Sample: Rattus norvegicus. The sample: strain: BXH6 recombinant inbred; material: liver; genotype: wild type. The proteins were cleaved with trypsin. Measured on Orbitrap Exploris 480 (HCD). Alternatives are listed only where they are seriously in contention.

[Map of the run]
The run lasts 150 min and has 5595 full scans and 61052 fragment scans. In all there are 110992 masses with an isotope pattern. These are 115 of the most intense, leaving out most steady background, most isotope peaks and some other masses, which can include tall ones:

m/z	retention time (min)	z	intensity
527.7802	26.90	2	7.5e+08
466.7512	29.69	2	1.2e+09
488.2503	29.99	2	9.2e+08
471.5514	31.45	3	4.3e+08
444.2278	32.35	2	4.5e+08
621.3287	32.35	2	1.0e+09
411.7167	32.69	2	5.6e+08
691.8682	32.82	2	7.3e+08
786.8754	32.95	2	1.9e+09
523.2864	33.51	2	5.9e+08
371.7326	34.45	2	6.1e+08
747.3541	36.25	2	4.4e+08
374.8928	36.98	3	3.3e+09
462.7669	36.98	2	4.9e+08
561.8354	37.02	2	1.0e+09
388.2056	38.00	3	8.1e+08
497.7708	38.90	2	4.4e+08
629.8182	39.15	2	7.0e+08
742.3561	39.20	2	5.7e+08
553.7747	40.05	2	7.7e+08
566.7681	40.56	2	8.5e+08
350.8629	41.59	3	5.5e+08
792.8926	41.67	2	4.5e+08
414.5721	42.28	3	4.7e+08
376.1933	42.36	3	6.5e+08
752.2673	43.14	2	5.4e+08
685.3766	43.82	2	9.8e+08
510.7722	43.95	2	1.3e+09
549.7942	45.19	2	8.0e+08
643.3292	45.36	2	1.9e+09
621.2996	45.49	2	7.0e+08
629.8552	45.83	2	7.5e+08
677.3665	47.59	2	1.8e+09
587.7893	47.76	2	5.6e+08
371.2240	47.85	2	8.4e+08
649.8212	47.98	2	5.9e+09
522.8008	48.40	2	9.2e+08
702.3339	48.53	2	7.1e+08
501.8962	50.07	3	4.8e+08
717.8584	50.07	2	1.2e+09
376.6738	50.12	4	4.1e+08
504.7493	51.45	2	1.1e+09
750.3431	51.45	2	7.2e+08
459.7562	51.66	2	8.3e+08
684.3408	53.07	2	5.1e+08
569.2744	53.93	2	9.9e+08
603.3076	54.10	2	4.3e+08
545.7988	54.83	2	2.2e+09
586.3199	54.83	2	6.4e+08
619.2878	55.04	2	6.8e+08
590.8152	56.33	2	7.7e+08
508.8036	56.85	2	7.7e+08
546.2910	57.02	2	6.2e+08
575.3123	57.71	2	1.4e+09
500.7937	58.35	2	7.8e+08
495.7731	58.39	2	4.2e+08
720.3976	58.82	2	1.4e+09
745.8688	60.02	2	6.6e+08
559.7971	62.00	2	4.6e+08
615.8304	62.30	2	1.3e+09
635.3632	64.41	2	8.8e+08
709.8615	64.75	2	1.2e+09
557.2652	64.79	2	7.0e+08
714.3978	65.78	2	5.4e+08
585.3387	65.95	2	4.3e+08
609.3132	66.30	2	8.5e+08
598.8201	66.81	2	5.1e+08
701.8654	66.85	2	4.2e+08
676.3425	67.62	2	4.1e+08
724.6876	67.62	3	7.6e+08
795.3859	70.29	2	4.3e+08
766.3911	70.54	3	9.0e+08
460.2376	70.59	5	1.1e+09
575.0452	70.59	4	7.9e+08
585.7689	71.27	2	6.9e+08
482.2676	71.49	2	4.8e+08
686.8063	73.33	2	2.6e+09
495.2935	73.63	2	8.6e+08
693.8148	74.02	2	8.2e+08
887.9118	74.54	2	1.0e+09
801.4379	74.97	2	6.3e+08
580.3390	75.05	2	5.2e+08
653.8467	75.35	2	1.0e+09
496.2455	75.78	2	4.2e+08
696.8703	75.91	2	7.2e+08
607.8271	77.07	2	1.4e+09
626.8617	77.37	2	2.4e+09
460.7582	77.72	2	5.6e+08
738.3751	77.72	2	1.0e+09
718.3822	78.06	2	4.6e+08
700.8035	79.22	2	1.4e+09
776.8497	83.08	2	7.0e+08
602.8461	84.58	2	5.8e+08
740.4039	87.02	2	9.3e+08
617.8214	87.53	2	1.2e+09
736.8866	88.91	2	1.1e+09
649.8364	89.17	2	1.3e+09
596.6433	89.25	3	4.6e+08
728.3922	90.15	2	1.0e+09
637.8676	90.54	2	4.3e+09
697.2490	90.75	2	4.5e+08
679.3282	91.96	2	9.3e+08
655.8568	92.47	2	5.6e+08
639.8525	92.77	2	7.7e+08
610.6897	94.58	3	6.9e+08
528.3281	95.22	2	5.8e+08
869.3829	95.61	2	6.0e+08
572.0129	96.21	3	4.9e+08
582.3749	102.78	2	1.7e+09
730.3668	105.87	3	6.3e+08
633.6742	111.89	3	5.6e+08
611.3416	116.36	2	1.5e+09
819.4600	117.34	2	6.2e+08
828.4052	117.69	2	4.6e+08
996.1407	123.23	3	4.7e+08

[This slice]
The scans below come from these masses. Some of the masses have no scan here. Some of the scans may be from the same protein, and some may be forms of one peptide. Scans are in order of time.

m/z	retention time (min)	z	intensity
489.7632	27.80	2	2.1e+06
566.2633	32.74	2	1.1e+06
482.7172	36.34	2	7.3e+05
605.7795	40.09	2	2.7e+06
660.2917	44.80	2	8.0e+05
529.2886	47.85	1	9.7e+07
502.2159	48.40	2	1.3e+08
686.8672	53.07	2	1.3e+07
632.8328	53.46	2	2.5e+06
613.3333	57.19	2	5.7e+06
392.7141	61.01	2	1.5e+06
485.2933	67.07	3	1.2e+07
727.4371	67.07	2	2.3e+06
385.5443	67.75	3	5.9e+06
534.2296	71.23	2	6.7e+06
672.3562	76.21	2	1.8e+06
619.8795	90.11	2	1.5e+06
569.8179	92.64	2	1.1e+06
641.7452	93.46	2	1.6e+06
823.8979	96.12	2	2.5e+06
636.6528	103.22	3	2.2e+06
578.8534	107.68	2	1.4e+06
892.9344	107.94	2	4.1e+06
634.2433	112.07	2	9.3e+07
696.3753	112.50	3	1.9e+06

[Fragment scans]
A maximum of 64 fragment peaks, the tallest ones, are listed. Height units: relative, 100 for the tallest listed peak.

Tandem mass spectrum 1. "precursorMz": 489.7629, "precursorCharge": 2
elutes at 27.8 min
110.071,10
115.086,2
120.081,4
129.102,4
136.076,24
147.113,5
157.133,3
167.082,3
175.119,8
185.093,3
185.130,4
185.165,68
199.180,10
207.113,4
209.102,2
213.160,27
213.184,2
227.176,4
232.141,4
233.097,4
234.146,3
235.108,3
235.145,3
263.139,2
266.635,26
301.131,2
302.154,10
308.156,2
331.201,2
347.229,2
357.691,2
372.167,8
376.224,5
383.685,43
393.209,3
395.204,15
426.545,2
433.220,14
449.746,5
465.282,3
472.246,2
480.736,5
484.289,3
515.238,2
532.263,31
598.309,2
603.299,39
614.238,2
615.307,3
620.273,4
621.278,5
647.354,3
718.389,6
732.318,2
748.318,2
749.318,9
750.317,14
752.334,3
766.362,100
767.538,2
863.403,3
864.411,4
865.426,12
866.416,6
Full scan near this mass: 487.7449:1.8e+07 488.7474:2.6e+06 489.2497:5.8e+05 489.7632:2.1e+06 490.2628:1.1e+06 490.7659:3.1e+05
Fragment assignments:
y1 +R 175.119
y2 +G 232.141
y3 +Y 395.204
y4 +H 532.263
y4++ 266.635
y5 +A 603.299
y5++ 302.154
y6 +Y 766.362
y6++ 383.685
y7 +V 865.426
y7++ 433.220
b2 +LV 213.160
b3 +Y 376.224
y4-NH3 515.238
a2 185.165
internal-YA-CO 207.113
internal-AH 209.102
internal-YA 235.108
internal-VY-CO 235.145
internal-VY 263.139
internal-HY 301.131
internal-YAH 372.167
immonium H 110.071
immonium Y 136.076
Proposed peptide: LVYAHYGR
Conf.: 99%
Another precursor seems to contribute: EMAYHLSK [z=2] - y1 147.113, y2 234.146, y3 347.229, y4 484.289, y5 647.354, y6 718.389

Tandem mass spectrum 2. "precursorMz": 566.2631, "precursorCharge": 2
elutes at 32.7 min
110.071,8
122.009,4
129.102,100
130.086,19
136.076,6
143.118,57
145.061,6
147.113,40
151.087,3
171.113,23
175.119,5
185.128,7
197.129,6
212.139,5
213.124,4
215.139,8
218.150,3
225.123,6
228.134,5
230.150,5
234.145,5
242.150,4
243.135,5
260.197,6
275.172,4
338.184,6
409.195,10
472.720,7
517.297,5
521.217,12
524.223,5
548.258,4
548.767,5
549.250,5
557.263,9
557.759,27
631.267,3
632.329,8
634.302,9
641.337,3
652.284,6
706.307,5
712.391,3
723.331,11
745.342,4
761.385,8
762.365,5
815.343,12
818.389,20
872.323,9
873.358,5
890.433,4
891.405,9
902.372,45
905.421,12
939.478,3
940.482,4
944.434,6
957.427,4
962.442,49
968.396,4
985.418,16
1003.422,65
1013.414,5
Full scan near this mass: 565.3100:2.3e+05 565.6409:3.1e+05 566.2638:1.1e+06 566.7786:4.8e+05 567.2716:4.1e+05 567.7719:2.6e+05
Fragment assignments:
y1 +K 147.113
y2 +I 260.197
y3 +C[+45.9877] 409.195
y4 +D 524.223
y5 +Q 652.284
y6 +Y 815.343
y7 +S 902.372
y8 +T 1003.422
b2 +KT 230.150
b6 723.331
b7 +C[+45.9877] 872.323
b8 +I 985.418
y1-H2O 129.102
y1-NH3 130.086
b2-H2O 212.139
b2-NH3 213.124
b6-NH3 706.307
b8-NH3 968.396
precursor-H2O++ 557.263
immonium Y 136.076
Proposed peptide: KTSYQDC[+45.9877]IK
Conf.: 99%

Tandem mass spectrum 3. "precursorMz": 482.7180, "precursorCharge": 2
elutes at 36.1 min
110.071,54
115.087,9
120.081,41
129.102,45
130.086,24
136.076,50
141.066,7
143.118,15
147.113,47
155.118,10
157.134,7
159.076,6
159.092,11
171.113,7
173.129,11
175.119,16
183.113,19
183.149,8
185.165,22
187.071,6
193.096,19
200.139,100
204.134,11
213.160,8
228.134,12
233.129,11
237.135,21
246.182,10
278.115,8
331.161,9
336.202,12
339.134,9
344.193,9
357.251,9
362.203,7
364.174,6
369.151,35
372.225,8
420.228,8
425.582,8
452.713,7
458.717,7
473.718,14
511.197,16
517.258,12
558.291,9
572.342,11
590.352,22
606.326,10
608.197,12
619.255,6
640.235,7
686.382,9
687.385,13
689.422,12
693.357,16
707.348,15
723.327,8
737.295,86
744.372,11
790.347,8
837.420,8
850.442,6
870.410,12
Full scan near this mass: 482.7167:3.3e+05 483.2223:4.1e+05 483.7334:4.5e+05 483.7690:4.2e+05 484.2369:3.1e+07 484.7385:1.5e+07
Fragment assignments:
y1 +K 147.113
y3 +SQ 362.203
y4 +C[+45.9877] 511.197
y6 +PE 737.295
y6++ 369.151
b2 +NL 228.134
y1-H2O 129.102
y1-NH3 130.086
y3-H2O 344.193
a2 200.139
Proposed peptide: NLPEC[+45.9877]SQK
Conf.: 98%

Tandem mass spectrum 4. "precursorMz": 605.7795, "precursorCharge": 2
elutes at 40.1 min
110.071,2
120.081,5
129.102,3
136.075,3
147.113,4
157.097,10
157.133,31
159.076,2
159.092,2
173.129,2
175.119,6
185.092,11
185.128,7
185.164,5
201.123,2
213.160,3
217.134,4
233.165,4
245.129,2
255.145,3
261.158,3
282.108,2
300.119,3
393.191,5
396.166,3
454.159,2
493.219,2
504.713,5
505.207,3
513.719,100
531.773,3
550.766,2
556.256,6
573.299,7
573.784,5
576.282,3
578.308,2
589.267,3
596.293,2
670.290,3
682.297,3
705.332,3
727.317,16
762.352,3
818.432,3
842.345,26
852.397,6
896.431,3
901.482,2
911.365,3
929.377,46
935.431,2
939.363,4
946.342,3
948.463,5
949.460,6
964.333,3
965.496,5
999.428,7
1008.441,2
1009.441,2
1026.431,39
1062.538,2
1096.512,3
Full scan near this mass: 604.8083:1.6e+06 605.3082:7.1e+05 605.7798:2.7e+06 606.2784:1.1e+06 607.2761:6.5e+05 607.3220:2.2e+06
Fragment assignments:
y1 +R 175.119
y3 +SM 393.191
y4 +Y 556.256
y6 +GN 727.317
y7 +D 842.345
y8 +S 929.377
y9 +P 1026.431
y9++ 513.719
b2 +AI 185.128
y8-H2O 911.365
y9-H2O++ 504.713
y9-NH3++ 505.207
a2 157.133
internal-PS-CO 157.097
internal-PS 185.092
internal-PSD-H2O 282.108
internal-PSD 300.119
immonium Y 136.075
Proposed peptide: AIPSDGNYSMR
Conf.: 99%

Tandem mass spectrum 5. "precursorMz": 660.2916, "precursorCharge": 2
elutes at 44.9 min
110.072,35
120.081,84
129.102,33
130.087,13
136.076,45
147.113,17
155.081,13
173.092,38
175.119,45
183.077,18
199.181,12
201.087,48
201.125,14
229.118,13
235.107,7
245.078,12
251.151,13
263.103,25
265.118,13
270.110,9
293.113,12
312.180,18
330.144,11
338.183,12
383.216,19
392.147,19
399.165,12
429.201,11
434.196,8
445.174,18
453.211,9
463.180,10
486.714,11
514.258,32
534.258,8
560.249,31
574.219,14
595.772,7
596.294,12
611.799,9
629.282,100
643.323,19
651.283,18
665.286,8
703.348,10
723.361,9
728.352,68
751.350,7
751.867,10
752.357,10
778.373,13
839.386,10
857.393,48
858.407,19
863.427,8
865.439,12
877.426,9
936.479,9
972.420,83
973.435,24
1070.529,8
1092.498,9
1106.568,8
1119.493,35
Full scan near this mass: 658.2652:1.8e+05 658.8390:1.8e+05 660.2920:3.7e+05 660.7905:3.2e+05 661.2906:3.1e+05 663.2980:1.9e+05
Fragment assignments:
y1 +R 175.119
y2 +H 312.180
y3 +A 383.216
y4 +M 514.258
y5 +D 629.282
y6 +V 728.352
y7 +E 857.393
y7++ 429.201
y8 +D 972.420
y8++ 486.714
y9 +F 1119.493
y9++ 560.249
y10++ +A 595.772
b2 +EA 201.087
b4 +FD 463.180
y7-H2O 839.386
b2-H2O 183.077
b3-H2O 330.144
b4-H2O 445.174
b5-H2O 574.219
a2 173.092
precursor-H2O++ 651.283
internal-EV-CO 201.125
internal-EV 229.118
internal-FD-CO 235.107
internal-DE 245.078
internal-FD 263.103
internal-FDE 392.147
immonium H 110.072
immonium F 120.081
Proposed peptide: EAFDEVDMAHR
Conf.: 99%

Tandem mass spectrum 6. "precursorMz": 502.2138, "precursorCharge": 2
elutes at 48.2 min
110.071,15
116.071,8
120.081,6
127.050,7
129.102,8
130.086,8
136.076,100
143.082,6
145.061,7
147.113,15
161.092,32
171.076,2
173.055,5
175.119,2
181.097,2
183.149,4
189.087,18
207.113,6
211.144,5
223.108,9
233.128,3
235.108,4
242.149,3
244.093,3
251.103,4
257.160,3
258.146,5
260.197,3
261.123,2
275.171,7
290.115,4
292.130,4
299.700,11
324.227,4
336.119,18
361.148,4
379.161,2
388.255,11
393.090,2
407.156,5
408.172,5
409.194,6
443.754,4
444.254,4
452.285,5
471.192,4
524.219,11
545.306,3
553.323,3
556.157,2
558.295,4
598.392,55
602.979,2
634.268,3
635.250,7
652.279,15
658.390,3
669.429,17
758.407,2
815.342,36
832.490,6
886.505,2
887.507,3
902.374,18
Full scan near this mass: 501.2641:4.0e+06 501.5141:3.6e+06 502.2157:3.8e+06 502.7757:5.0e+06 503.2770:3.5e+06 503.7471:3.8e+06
Compared with scan 2, the neutral mass is about 128.10 Da lighter. Recurring here: that scan's y1, y2, y3, y4, y5, y6 and y7.
Fragment assignments:
y1 +K 147.113
y2 +I 260.197
y3 +C[+45.9877] 409.194
y4 +D 524.219
y5 +Q 652.279
y6 +Y 815.342
y6++ 408.172
y7 +S 902.374
b2 +TS 189.087
y1-H2O 129.102
y1-NH3 130.086
y5-H2O 634.268
y5-NH3 635.250
b2-H2O 171.076
a2 161.092
internal-SY-CO 223.108
internal-QD 244.093
internal-SY 251.103
internal-YQ 292.130
internal-SYQ-H2O 361.148
internal-SYQ 379.161
internal-QDC[+45.9877] 393.090
internal-YQD 407.156
immonium Y 136.076
Proposed peptide: TSYQDC[+45.9877]IK
Conf.: 99%

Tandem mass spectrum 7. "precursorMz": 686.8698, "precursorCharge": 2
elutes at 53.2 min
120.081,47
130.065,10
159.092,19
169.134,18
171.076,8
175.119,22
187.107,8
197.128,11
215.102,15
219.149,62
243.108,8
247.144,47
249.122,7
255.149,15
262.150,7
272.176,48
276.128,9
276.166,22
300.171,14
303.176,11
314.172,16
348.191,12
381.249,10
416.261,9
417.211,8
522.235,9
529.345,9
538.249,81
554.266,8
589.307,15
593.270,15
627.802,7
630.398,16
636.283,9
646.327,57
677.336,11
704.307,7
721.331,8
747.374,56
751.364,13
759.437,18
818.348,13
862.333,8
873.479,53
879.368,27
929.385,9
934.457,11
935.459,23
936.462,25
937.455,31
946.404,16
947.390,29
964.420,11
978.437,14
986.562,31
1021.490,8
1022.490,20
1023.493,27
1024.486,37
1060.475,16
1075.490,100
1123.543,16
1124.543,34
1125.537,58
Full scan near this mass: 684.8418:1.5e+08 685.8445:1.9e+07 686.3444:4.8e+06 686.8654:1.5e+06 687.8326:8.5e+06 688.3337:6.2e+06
Fragment assignments:
y1 +R 175.119
y2 +Q 303.176
y3 +L 416.261
y4 +L 529.345
y5 +T 630.398
y6 +E 759.437
y7 +N 873.479
y8 +L 986.562
Proposed peptide: GSNQLNETLLQR
Conf.: 90%
Another precursor seems to contribute: WLPVQDSGTEDK [z=2] - b2 300.171, y6 636.283, y8 879.368, y9 978.437, y10 1075.490

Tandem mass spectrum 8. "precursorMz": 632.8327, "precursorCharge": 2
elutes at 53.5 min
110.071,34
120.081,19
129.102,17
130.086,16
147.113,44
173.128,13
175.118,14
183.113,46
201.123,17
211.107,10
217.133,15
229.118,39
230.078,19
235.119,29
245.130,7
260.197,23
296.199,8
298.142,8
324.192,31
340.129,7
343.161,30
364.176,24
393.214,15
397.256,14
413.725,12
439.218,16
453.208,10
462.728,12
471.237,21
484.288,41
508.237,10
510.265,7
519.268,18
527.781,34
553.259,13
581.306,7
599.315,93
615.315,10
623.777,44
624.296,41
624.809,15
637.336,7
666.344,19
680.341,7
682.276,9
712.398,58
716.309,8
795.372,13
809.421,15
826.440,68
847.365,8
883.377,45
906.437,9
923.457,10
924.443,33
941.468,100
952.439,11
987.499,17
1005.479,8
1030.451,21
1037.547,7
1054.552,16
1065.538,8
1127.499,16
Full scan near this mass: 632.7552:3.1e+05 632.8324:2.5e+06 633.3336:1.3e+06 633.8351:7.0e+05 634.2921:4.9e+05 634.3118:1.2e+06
Fragment assignments:
y1 +K 147.113
y5 599.315
y8 +NEV 941.468
y8++ 471.237
y9 +I 1054.552
y9++ 527.781
b2 +[-17.0265]-QV 211.107
b3 +I 324.192
b6 +NEV 666.344
y1-H2O 129.102
y1-NH3 130.086
y5-H2O 581.306
y7-H2O 809.421
y8-H2O 923.457
y8-NH3 924.443
y8-NH3++ 462.728
y9-NH3++ 519.268
a2 183.113
a3 296.199
internal-EV-CO 201.123
internal-EV 229.118
internal-NEV 343.161
internal-VESH 453.208
immonium H 110.071
Proposed peptide: [-17.0265]-QVINEVVESHK
Conf.: 45%

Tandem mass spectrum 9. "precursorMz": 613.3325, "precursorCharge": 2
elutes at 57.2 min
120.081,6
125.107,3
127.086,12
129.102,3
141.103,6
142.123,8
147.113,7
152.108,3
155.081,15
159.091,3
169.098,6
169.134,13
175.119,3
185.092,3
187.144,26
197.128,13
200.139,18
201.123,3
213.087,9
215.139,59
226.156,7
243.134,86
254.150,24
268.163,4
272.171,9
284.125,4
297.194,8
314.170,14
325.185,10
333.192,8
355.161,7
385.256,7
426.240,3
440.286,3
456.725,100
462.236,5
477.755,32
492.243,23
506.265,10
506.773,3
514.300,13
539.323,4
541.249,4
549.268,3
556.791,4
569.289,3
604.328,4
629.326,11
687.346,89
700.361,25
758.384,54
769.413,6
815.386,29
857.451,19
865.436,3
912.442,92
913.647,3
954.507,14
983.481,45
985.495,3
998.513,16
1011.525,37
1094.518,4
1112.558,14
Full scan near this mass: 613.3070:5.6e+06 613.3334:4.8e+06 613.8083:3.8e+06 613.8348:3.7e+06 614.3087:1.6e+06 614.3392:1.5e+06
Fragment assignments:
y1 +K 147.113
y2 +W 333.192
y3 +E 462.236
y5 +PQ 687.346
y6 +A 758.384
y7 +V 857.451
y8 +P 954.507
y8++ 477.755
y9 +G 1011.525
y9++ 506.265
y10++ +T 556.791
b2 +LT 215.139
b6 539.323
y1-H2O 129.102
b2-H2O 197.128
b3-H2O 254.150
a2 187.144
precursor-H2O++ 604.328
internal-GPVA 325.185
internal-PQE 355.161
immonium W 159.091
Proposed peptide: LTGPVAPQEWK
Conf.: 99%
Another precursor seems to contribute: LEAPDADELPR [z=2] - y1 175.119, b2 243.134, y2 272.171, b3 314.170, y3 385.256, y4 514.300, y5 629.326, y6 700.361, y7 815.386, y8 912.442, y9 983.481

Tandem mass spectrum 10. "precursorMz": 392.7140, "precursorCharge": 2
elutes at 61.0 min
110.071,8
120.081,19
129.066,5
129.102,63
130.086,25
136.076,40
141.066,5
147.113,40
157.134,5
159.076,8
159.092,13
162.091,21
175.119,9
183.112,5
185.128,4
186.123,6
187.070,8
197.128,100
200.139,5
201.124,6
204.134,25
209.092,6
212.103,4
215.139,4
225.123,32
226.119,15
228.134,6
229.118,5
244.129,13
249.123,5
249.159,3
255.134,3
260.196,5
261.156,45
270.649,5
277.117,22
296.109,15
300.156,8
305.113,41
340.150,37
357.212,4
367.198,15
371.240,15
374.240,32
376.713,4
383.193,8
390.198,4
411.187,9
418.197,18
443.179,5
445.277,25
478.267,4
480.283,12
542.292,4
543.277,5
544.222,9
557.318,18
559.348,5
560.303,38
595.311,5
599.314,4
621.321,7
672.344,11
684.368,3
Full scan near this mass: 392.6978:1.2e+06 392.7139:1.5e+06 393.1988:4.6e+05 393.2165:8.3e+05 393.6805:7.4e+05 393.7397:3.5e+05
Fragment assignments:
y1 +K 147.113
y2 +N 261.156
y3 +L 374.240
y4 +A 445.277
y5 +D 560.303
b2 +[-17.0265]-QL 225.123
b3 +D 340.150
b4 +A 411.187
y1-H2O 129.102
y1-NH3 130.086
y2-NH3 244.129
y3-NH3 357.212
y5-H2O 542.292
y5-NH3 543.277
a2 197.128
a4 383.193
internal-AL-CO 157.134
internal-DA-CO 159.076
internal-AL 185.128
internal-DA 187.070
internal-LN-CO 200.139
internal-LD-CO 201.124
internal-LN 228.134
internal-LD 229.118
internal-LDA 300.156
Proposed peptide: [-17.0265]-QLDALNK
Conf.: 80%
Next best: [-17.0265]-QLDAINK [20%]
The sequence fits with Ile and with Leu.

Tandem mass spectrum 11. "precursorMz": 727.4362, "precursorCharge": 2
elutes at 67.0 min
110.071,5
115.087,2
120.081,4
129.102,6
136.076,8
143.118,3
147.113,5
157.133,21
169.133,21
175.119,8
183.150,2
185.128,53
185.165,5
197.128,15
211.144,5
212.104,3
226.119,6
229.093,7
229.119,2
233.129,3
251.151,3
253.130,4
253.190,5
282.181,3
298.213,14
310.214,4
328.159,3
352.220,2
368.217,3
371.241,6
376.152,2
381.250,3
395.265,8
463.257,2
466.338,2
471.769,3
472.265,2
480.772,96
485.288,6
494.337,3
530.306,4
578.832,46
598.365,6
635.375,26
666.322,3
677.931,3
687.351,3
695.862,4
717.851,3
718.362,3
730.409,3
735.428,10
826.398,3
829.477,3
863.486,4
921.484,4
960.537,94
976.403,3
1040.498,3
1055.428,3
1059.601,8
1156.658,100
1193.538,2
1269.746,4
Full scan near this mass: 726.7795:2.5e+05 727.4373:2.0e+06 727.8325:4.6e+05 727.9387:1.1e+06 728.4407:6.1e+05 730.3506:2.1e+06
Fragment assignments:
y1 +R 175.119
y3 +PV 371.241
y4 +N 485.288
y5 +L 598.365
y6 +H 735.428
y6++ 368.217
y7 +Q 863.486
y8 +P 960.537
y8++ 480.772
y9 +V 1059.601
y9++ 530.306
y10 +P 1156.658
y10++ 578.832
y11 +L 1269.746
y11++ 635.375
b2 +AL 185.128
b3 +L 298.213
b4 +P 395.265
b5 +V 494.337
a2 157.133
a5 466.338
internal-PV-CO 169.133
internal-LP-CO 183.150
internal-PV 197.128
internal-LP 211.144
internal-NP 212.104
internal-PQ 226.119
internal-HL 251.151
internal-LPV 310.214
immonium H 110.071
Proposed peptide: ALLPVPQHLNPVR
Conf.: 99%

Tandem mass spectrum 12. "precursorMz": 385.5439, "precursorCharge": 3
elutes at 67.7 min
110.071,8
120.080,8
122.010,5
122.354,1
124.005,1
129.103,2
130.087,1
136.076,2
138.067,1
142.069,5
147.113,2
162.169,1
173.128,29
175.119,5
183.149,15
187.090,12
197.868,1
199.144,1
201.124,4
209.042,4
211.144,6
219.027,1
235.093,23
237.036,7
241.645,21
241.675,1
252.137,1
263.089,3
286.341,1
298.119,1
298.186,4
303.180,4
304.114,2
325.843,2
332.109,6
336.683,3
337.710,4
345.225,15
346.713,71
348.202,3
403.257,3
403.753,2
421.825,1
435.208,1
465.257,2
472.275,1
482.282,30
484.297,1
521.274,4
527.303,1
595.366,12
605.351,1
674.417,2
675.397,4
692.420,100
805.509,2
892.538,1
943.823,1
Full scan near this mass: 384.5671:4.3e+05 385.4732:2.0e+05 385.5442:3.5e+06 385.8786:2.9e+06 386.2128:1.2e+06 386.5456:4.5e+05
Fragment assignments:
y1 +R 175.119
y3 +GI 345.225
y4 +H 482.282
y4++ 241.645
y5 +I 595.366
y5++ 298.186
y6 +P 692.420
y6++ 346.713
y7 +I 805.509
y7++ 403.257
y8 +S 892.538
y9++ +C[+45.9877] 521.274
b2 +LC[+45.9877] 263.089
y4-NH3 465.257
y6-NH3 675.397
b3-H2O 332.109
a2 235.093
internal-SI-CO 173.128
internal-IP-CO 183.149
internal-SI 201.124
internal-C[+45.9877]S-CO 209.042
internal-IP 211.144
internal-C[+45.9877]S-H2O 219.027
internal-C[+45.9877]S 237.036
internal-PIH 348.202
immonium H 110.071
Proposed peptide: LC[+45.9877]SIPIHGIR
Conf.: 99%

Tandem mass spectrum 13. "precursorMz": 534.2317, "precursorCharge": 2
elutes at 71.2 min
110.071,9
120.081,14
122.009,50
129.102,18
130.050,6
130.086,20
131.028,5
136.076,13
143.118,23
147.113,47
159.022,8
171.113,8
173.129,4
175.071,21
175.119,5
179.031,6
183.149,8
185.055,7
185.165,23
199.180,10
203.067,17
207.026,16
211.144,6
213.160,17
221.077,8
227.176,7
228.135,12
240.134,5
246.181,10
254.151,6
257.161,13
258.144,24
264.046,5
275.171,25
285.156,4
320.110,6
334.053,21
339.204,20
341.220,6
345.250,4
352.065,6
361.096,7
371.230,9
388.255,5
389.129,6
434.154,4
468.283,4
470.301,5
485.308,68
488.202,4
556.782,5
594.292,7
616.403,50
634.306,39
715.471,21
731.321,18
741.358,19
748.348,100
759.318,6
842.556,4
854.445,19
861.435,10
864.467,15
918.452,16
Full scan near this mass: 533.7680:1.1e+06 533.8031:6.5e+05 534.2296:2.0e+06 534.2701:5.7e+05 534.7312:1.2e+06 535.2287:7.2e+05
Fragment assignments:
y1 +K 147.113
y2 +Q 275.171
y3 +I 388.255
y4 +P 485.308
y5 +C[+45.9877] 634.306
y6 +N 748.348
y7 +I 861.435
y8 +G 918.452
b2 +C[+45.9877]G 207.026
b3 +I 320.110
b4 +N 434.154
y1-H2O 129.102
y1-NH3 130.086
y2-H2O 257.161
y2-NH3 258.144
y3-NH3 371.230
y4-NH3 468.283
y6-NH3 731.321
a1 122.009
a2 179.031
internal-GI-CO 143.118
internal-GI 171.113
internal-PI-CO 183.149
internal-PI 211.144
internal-IN 228.135
internal-NC[+45.9877] 264.046
internal-GIN 285.156
internal-PIQ 339.204
internal-C[+45.9877]PIQ 488.202
Proposed peptide: C[+45.9877]GINC[+45.9877]PIQK
Conf.: 99%

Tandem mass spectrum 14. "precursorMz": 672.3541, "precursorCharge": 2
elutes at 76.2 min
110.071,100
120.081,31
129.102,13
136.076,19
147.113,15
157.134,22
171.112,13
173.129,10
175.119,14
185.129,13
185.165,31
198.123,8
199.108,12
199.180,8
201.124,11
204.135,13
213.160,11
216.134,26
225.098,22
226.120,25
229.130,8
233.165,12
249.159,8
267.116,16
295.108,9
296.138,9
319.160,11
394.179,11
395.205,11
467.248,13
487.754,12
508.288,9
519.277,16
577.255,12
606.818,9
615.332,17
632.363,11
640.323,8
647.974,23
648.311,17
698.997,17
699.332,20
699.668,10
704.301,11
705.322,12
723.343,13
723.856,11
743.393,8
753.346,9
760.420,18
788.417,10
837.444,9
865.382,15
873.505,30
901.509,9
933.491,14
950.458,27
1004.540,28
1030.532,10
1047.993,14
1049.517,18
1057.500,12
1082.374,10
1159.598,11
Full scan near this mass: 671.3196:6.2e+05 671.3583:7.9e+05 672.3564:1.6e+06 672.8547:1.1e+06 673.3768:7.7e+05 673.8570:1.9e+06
Fragment assignments:
y1 +K 147.113
y7 788.417
y8 +L 901.509
y9 +E 1030.532
y10 +E 1159.598
b2 +AL 185.129
y1-H2O 129.102
a2 157.134
Proposed peptide: ALEELQEALAEK
Conf.: 75%

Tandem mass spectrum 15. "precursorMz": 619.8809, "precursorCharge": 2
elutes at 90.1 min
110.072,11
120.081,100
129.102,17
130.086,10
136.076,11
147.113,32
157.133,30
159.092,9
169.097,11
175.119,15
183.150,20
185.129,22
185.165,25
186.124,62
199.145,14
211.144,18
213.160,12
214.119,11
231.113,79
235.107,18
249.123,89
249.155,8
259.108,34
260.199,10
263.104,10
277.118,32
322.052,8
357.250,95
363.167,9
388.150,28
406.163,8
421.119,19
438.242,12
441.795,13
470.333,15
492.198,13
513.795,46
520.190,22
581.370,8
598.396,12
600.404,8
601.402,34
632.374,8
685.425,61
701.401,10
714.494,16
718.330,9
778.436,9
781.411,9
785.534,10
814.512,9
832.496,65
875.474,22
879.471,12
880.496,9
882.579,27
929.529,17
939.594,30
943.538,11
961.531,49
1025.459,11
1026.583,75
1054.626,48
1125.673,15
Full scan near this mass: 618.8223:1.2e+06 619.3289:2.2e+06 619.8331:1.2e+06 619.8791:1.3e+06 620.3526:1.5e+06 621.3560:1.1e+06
Fragment assignments:
y1 +R 175.119
y5 601.402
y6 +L 714.494
y7 +A 785.534
y8 +P 882.579
y8++ 441.795
y9 +G 939.594
y10 +D 1054.626
y11 +A 1125.673
b2 +IA 185.129
a2 157.133
Proposed peptide: IADGPALTLLVR
Conf.: 99%

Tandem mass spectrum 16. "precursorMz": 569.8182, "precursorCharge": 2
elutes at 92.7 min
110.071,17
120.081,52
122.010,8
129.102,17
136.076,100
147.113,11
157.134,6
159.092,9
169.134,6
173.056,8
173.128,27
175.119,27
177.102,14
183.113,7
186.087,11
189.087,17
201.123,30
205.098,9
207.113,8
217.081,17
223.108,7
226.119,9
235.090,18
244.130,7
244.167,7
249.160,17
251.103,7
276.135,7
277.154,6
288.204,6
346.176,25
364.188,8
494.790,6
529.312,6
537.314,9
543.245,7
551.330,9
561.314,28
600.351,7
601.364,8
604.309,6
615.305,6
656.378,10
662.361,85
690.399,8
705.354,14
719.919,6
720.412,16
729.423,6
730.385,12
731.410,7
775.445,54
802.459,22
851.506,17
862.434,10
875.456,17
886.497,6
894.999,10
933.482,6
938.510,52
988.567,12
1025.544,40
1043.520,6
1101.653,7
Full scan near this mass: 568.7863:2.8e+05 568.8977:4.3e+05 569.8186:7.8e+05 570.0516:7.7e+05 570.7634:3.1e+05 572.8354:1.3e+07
Fragment assignments:
y1 +R 175.119
y2 +L 288.204
y4 +SW 561.314
y5 +T 662.361
y6 +L 775.445
y7 +Y 938.510
y8 +S 1025.544
b2 +LS 201.123
b3 +Y 364.188
b2-H2O 183.113
b3-H2O 346.176
a2 173.128
internal-TS 189.087
internal-SY-CO 223.108
internal-YL-CO 249.160
internal-SY 251.103
internal-YL 277.154
immonium Y 136.076
immonium W 159.092
Proposed peptide: LSYLTSWLR
Conf.: 99%

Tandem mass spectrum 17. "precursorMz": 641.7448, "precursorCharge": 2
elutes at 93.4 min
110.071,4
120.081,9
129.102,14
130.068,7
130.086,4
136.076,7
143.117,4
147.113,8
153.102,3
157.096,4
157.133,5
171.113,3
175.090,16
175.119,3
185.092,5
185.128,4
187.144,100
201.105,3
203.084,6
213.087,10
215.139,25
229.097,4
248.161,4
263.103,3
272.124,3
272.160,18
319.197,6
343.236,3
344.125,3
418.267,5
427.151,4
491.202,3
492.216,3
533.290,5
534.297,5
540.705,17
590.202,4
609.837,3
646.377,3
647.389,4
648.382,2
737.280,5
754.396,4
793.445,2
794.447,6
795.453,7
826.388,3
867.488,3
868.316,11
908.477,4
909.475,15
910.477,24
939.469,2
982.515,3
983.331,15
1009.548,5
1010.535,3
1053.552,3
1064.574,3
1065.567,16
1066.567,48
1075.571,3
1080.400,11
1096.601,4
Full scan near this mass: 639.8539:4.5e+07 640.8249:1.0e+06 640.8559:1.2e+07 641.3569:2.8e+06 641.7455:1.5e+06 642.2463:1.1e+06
Fragment assignments:
y1 +K 147.113
y3 +C[+45.9877]M 427.151
y5 +FY 737.280
y6 +M 868.316
y8 +PD 1080.400
y8++ 540.705
b2 +MA 203.084
y1-H2O 129.102
y1-NH3 130.086
a2 175.090
internal-PDM 344.125
immonium F 120.081
immonium Y 136.076
Proposed peptide: MAPDMFYC[+45.9877]MK
Conf.: 99%

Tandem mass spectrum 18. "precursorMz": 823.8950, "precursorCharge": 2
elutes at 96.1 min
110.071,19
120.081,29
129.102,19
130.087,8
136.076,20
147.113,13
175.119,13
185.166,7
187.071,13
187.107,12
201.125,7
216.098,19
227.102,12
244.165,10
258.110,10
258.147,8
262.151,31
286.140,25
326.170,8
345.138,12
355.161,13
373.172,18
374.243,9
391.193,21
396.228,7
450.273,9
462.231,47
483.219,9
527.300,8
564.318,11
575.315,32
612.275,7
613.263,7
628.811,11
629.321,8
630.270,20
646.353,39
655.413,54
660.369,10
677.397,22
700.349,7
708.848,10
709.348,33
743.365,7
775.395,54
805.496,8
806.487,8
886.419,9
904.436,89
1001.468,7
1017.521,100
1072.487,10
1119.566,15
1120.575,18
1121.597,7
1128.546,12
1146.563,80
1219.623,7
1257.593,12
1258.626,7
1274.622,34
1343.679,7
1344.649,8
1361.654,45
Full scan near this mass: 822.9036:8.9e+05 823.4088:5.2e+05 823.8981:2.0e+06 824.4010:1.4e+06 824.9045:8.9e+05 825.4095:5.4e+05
Fragment assignments:
y1 +R 175.119
y2 +S 262.151
y3 +E 391.193
y4 +A 462.231
y5 +L 575.315
y6 +A 646.353
y7 +E 775.395
y8 +E 904.436
y9 +L 1017.521
y10 +E 1146.563
y11 +Q 1274.622
y12 +S 1361.654
b2 +AD 187.071
b3 +V 286.140
b4 +S 373.172
b6 +QE 630.270
b10 1072.487
y6-NH3 629.321
y8-H2O 886.419
y10-H2O 1128.546
y11-NH3 1257.593
y11-H2O++ 628.811
b4-H2O 355.161
b5-H2O 483.219
a3 258.147
internal-VS 187.107
internal-SQ 216.098
internal-QE 258.110
internal-SQE 345.138
Proposed peptide: ADVSQELEEALAESR
Conf.: 99%

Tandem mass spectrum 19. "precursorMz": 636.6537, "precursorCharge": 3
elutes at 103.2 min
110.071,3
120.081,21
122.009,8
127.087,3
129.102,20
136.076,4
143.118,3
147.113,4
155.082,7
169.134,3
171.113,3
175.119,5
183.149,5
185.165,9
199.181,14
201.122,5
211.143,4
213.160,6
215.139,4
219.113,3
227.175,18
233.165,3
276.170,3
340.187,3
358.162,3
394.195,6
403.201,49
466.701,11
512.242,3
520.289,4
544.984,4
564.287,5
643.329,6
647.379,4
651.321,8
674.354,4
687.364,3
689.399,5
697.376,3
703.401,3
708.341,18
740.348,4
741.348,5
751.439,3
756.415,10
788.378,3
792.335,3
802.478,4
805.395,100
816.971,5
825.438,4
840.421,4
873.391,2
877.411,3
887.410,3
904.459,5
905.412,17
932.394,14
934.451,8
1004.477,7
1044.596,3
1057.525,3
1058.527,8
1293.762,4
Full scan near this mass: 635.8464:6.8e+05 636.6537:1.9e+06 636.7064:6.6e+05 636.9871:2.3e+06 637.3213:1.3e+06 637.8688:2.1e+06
Fragment assignments:
y1 +R 175.119
y5 564.287
y6 +S 651.321
y7 +G 708.341
y8 +P 805.395
y8++ 403.201
y9 +V 904.459
b2 +LL 227.175
b6 643.329
b7 +I 756.415
b8 +C[+45.9877] 905.412
b9 +V 1004.477
y8-H2O++ 394.195
a2 199.181
a8 877.411
internal-PG-CO 127.087
internal-GI-CO 143.118
internal-PG 155.082
internal-GI 171.113
immonium F 120.081
Proposed peptide: LLEETGIC[+45.9877]VVPGSGFGQR
Conf.: 99%

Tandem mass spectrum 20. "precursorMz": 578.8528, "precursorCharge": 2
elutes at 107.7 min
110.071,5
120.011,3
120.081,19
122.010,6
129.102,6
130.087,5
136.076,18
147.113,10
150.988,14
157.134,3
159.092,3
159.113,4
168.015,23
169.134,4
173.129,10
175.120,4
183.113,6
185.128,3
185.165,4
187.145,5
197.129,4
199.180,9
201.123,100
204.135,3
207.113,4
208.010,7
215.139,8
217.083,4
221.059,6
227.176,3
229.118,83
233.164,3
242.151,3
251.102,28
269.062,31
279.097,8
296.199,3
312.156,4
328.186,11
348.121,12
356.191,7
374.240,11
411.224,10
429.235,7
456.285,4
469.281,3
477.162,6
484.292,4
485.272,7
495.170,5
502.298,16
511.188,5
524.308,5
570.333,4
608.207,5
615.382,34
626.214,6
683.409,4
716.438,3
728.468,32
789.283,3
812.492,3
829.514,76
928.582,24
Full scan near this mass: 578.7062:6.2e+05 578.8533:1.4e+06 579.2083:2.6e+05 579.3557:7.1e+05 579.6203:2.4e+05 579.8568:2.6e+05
Fragment assignments:
y1 +K 147.113
y3 +NI 374.240
y4 +Q 502.298
y5 +I 615.382
y6 +L 728.468
y7 +T 829.514
y8 +V 928.582
b2 +DL 229.118
b3 +V 328.186
b4 +T 429.235
y1-H2O 129.102
y1-NH3 130.087
y4-NH3 485.272
y7-NH3 812.492
y8-NH3++ 456.285
b4-H2O 411.224
b5-H2O 524.308
a2 201.123
precursor-NH3++ 570.333
internal-TL-CO 187.145
internal-TL-H2O 197.129
internal-LI-CO 199.180
internal-TL 215.139
internal-LI 227.176
internal-IQ 242.151
internal-IQN 356.191
Proposed peptide: DLVTLIQNIK
Conf.: 99%

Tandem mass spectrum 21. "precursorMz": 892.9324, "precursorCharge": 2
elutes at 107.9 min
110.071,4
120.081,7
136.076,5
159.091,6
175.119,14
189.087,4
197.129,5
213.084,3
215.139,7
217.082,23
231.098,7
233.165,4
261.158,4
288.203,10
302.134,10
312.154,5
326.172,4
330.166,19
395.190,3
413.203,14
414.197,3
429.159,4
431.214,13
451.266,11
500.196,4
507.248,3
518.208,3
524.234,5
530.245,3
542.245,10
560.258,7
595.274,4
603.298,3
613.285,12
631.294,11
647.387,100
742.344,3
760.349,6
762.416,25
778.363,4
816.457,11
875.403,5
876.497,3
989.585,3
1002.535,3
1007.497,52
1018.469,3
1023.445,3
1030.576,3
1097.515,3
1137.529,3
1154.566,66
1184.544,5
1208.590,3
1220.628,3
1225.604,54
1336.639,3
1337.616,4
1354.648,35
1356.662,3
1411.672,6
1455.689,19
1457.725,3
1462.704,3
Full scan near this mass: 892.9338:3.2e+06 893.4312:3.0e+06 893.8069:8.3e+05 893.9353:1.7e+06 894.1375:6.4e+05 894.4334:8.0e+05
Fragment assignments:
y1 +R 175.119
y2 +L 288.203
y3 +Y 451.266
y5 +PV 647.387
y6 +D 762.416
y8 +NM 1007.497
y9 +F 1154.566
y10 +A 1225.604
y11 +E 1354.648
y12 +T 1455.689
b2 +TD 217.082
b3 +L 330.166
b4 +T 431.214
b5 +E 560.258
b6 +A 631.294
b7 +F 778.363
b9 +NM 1023.445
y11-H2O 1336.639
y11-NH3 1337.616
b3-H2O 312.154
b4-H2O 413.203
b5-H2O 542.245
b6-H2O 613.285
b7-H2O 760.349
a2 189.087
a6 603.298
internal-PV 197.129
internal-LT 215.139
internal-TE 231.098
internal-TEA 302.134
immonium F 120.081
immonium Y 136.076
Proposed peptide: TDLTEAFNMDPVYLR
Conf.: 99%

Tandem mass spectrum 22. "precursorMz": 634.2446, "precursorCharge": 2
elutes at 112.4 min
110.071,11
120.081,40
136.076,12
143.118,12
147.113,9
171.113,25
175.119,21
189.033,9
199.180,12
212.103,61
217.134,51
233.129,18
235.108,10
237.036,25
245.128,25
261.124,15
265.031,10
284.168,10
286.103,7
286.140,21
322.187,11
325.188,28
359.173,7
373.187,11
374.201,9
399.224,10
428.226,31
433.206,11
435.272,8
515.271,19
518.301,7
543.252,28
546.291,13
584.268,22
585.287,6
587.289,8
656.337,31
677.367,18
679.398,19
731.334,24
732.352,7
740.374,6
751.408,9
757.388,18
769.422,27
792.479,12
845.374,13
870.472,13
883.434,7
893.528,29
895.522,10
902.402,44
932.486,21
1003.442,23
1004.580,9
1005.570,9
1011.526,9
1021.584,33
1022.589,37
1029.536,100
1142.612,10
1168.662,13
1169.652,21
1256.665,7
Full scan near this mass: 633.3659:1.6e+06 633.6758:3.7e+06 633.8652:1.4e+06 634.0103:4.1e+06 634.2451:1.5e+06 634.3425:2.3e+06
Fragment assignments:
y1 +R 175.119
y2 +F 322.187
y3 +L 435.272
y4 +C[+45.9877] 584.268
y5 +F 731.334
y6 +N 845.374
y7 +G 902.402
y8 +T 1003.442
b2 +DC[+45.9877] 265.031
a2 237.036
immonium F 120.081
Proposed peptide: DC[+45.9877]TGNFC[+45.9877]LFR
Conf.: 99%
Another precursor seems to contribute: LGLDFPNLPYLIDGSHK [z=3] - y1 147.113, b2 171.113, b4 399.224, y4 428.226, y5 543.252, b5 546.291, y6 656.337, b7 757.388, y7 769.422, b8 870.472, y8 932.486, y9 1029.536, y10 1142.612, y11 1256.665

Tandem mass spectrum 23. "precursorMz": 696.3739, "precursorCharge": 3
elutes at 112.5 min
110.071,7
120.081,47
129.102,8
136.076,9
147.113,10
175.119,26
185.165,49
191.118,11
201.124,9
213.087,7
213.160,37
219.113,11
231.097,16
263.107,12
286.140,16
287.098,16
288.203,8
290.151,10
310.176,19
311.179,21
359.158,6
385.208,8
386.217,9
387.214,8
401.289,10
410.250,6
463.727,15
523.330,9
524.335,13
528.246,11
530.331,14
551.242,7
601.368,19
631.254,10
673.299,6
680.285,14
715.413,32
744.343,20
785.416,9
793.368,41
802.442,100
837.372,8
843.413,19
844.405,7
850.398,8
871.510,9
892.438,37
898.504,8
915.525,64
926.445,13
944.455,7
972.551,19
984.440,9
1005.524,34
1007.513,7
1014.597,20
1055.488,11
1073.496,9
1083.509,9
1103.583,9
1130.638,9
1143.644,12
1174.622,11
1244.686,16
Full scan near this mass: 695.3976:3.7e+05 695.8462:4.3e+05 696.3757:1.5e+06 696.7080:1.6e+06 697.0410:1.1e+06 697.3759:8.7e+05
Fragment assignments:
y1 +R 175.119
y2 +L 288.203
y3 +L 401.289
y4 +E 530.331
y5 +A 601.368
y6 +N 715.413
y7 +S 802.442
y8 +L 915.525
y9 +V 1014.597
y10 +E 1143.644
y11 +T 1244.686
b2 +IV 213.160
b6 673.299
b7 +A 744.343
b8 +V 843.413
b9 +T 944.455
b10 +E 1073.496
y7-NH3 785.416
y8-NH3 898.504
b9-H2O 926.445
b10-H2O 1055.488
a2 185.165
internal-VT 201.124
internal-TE-H2O 213.087
internal-TE 231.097
Proposed peptide: IVEDSEAVTEVLSNAELLR
Conf.: 90%

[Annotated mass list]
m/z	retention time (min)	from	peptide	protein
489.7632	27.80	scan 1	LVYAHYGR	Tfr2
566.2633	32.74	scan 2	KTSYQDC[+45.9877]IK	Tf
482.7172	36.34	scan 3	NLPEC[+45.9877]SQK	Ptprc
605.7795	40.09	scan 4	AIPSDGNYSMR	Ddc
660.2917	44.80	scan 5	EAFDEVDMAHR	Adprs
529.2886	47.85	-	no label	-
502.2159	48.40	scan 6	TSYQDC[+45.9877]IK	Tf
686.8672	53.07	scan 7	GSNQLNETLLQR	Ddc
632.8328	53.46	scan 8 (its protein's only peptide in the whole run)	[-17.0265]-QVINEVVESHK (only a guess)	Fsip2, if the peptide is right (rests on one peptide)
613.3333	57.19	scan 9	LTGPVAPQEWK	Tfr2
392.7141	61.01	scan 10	[-17.0265]-QLDALNK (I or L uncertain)	Akr1a1
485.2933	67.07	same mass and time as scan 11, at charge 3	ALLPVPQHLNPVR	Ilvbl
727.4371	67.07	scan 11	ALLPVPQHLNPVR	Ilvbl
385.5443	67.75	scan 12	LC[+45.9877]SIPIHGIR	Impa1
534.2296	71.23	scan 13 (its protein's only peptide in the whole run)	C[+45.9877]GINC[+45.9877]PIQK	Npc2 (rests on one peptide)
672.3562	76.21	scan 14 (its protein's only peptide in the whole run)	ALEELQEALAEK (uncertain)	Hook1, if the peptide is right (rests on one peptide)
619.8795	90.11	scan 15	IADGPALTLLVR	Ube3c
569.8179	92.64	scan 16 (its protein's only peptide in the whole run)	LSYLTSWLR	Cpn2 (rests on one peptide)
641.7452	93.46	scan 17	MAPDMFYC[+45.9877]MK	Gpt2
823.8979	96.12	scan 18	ADVSQELEEALAESR	Slc2a9
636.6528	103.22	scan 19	LLEETGIC[+45.9877]VVPGSGFGQR	Gpt2
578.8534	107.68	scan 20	DLVTLIQNIK	Ptprc
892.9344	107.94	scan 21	TDLTEAFNMDPVYLR	Ddc
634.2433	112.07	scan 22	DC[+45.9877]TGNFC[+45.9877]LFR	Tf
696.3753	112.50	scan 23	IVEDSEAVTEVLSNAELLR	Psmd5

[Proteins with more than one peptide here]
- Scans 1 and 9: 2 peptides of Transferrin receptor protein 2 (Tfr2, B2GUY2). These scans cover residues 240-247 and 366-376 of its 798 residues.
- Scans 2, 6 and 22: 3 peptides of Serotransferrin (Tf, P12346). These scans cover residues 61-69 and 633-642 of its 698 residues.
- Scans 3 and 20: 2 peptides of Receptor-type tyrosine-protein phosphatase C (Ptprc, P04157). These scans cover residues 237-244 and 1105-1114 of its 1273 residues.
- Scans 4, 7 and 21: 3 peptides of Aromatic-L-amino-acid decarboxylase (Ddc, P14173). These scans cover residues 208-218, 320-334 and 415-426 of its 480 residues.
- Scans 17 and 19: 2 peptides of alanine transaminase (Gpt2, A0A0G2JV84). These scans cover residues 472-499 of its 535 residues.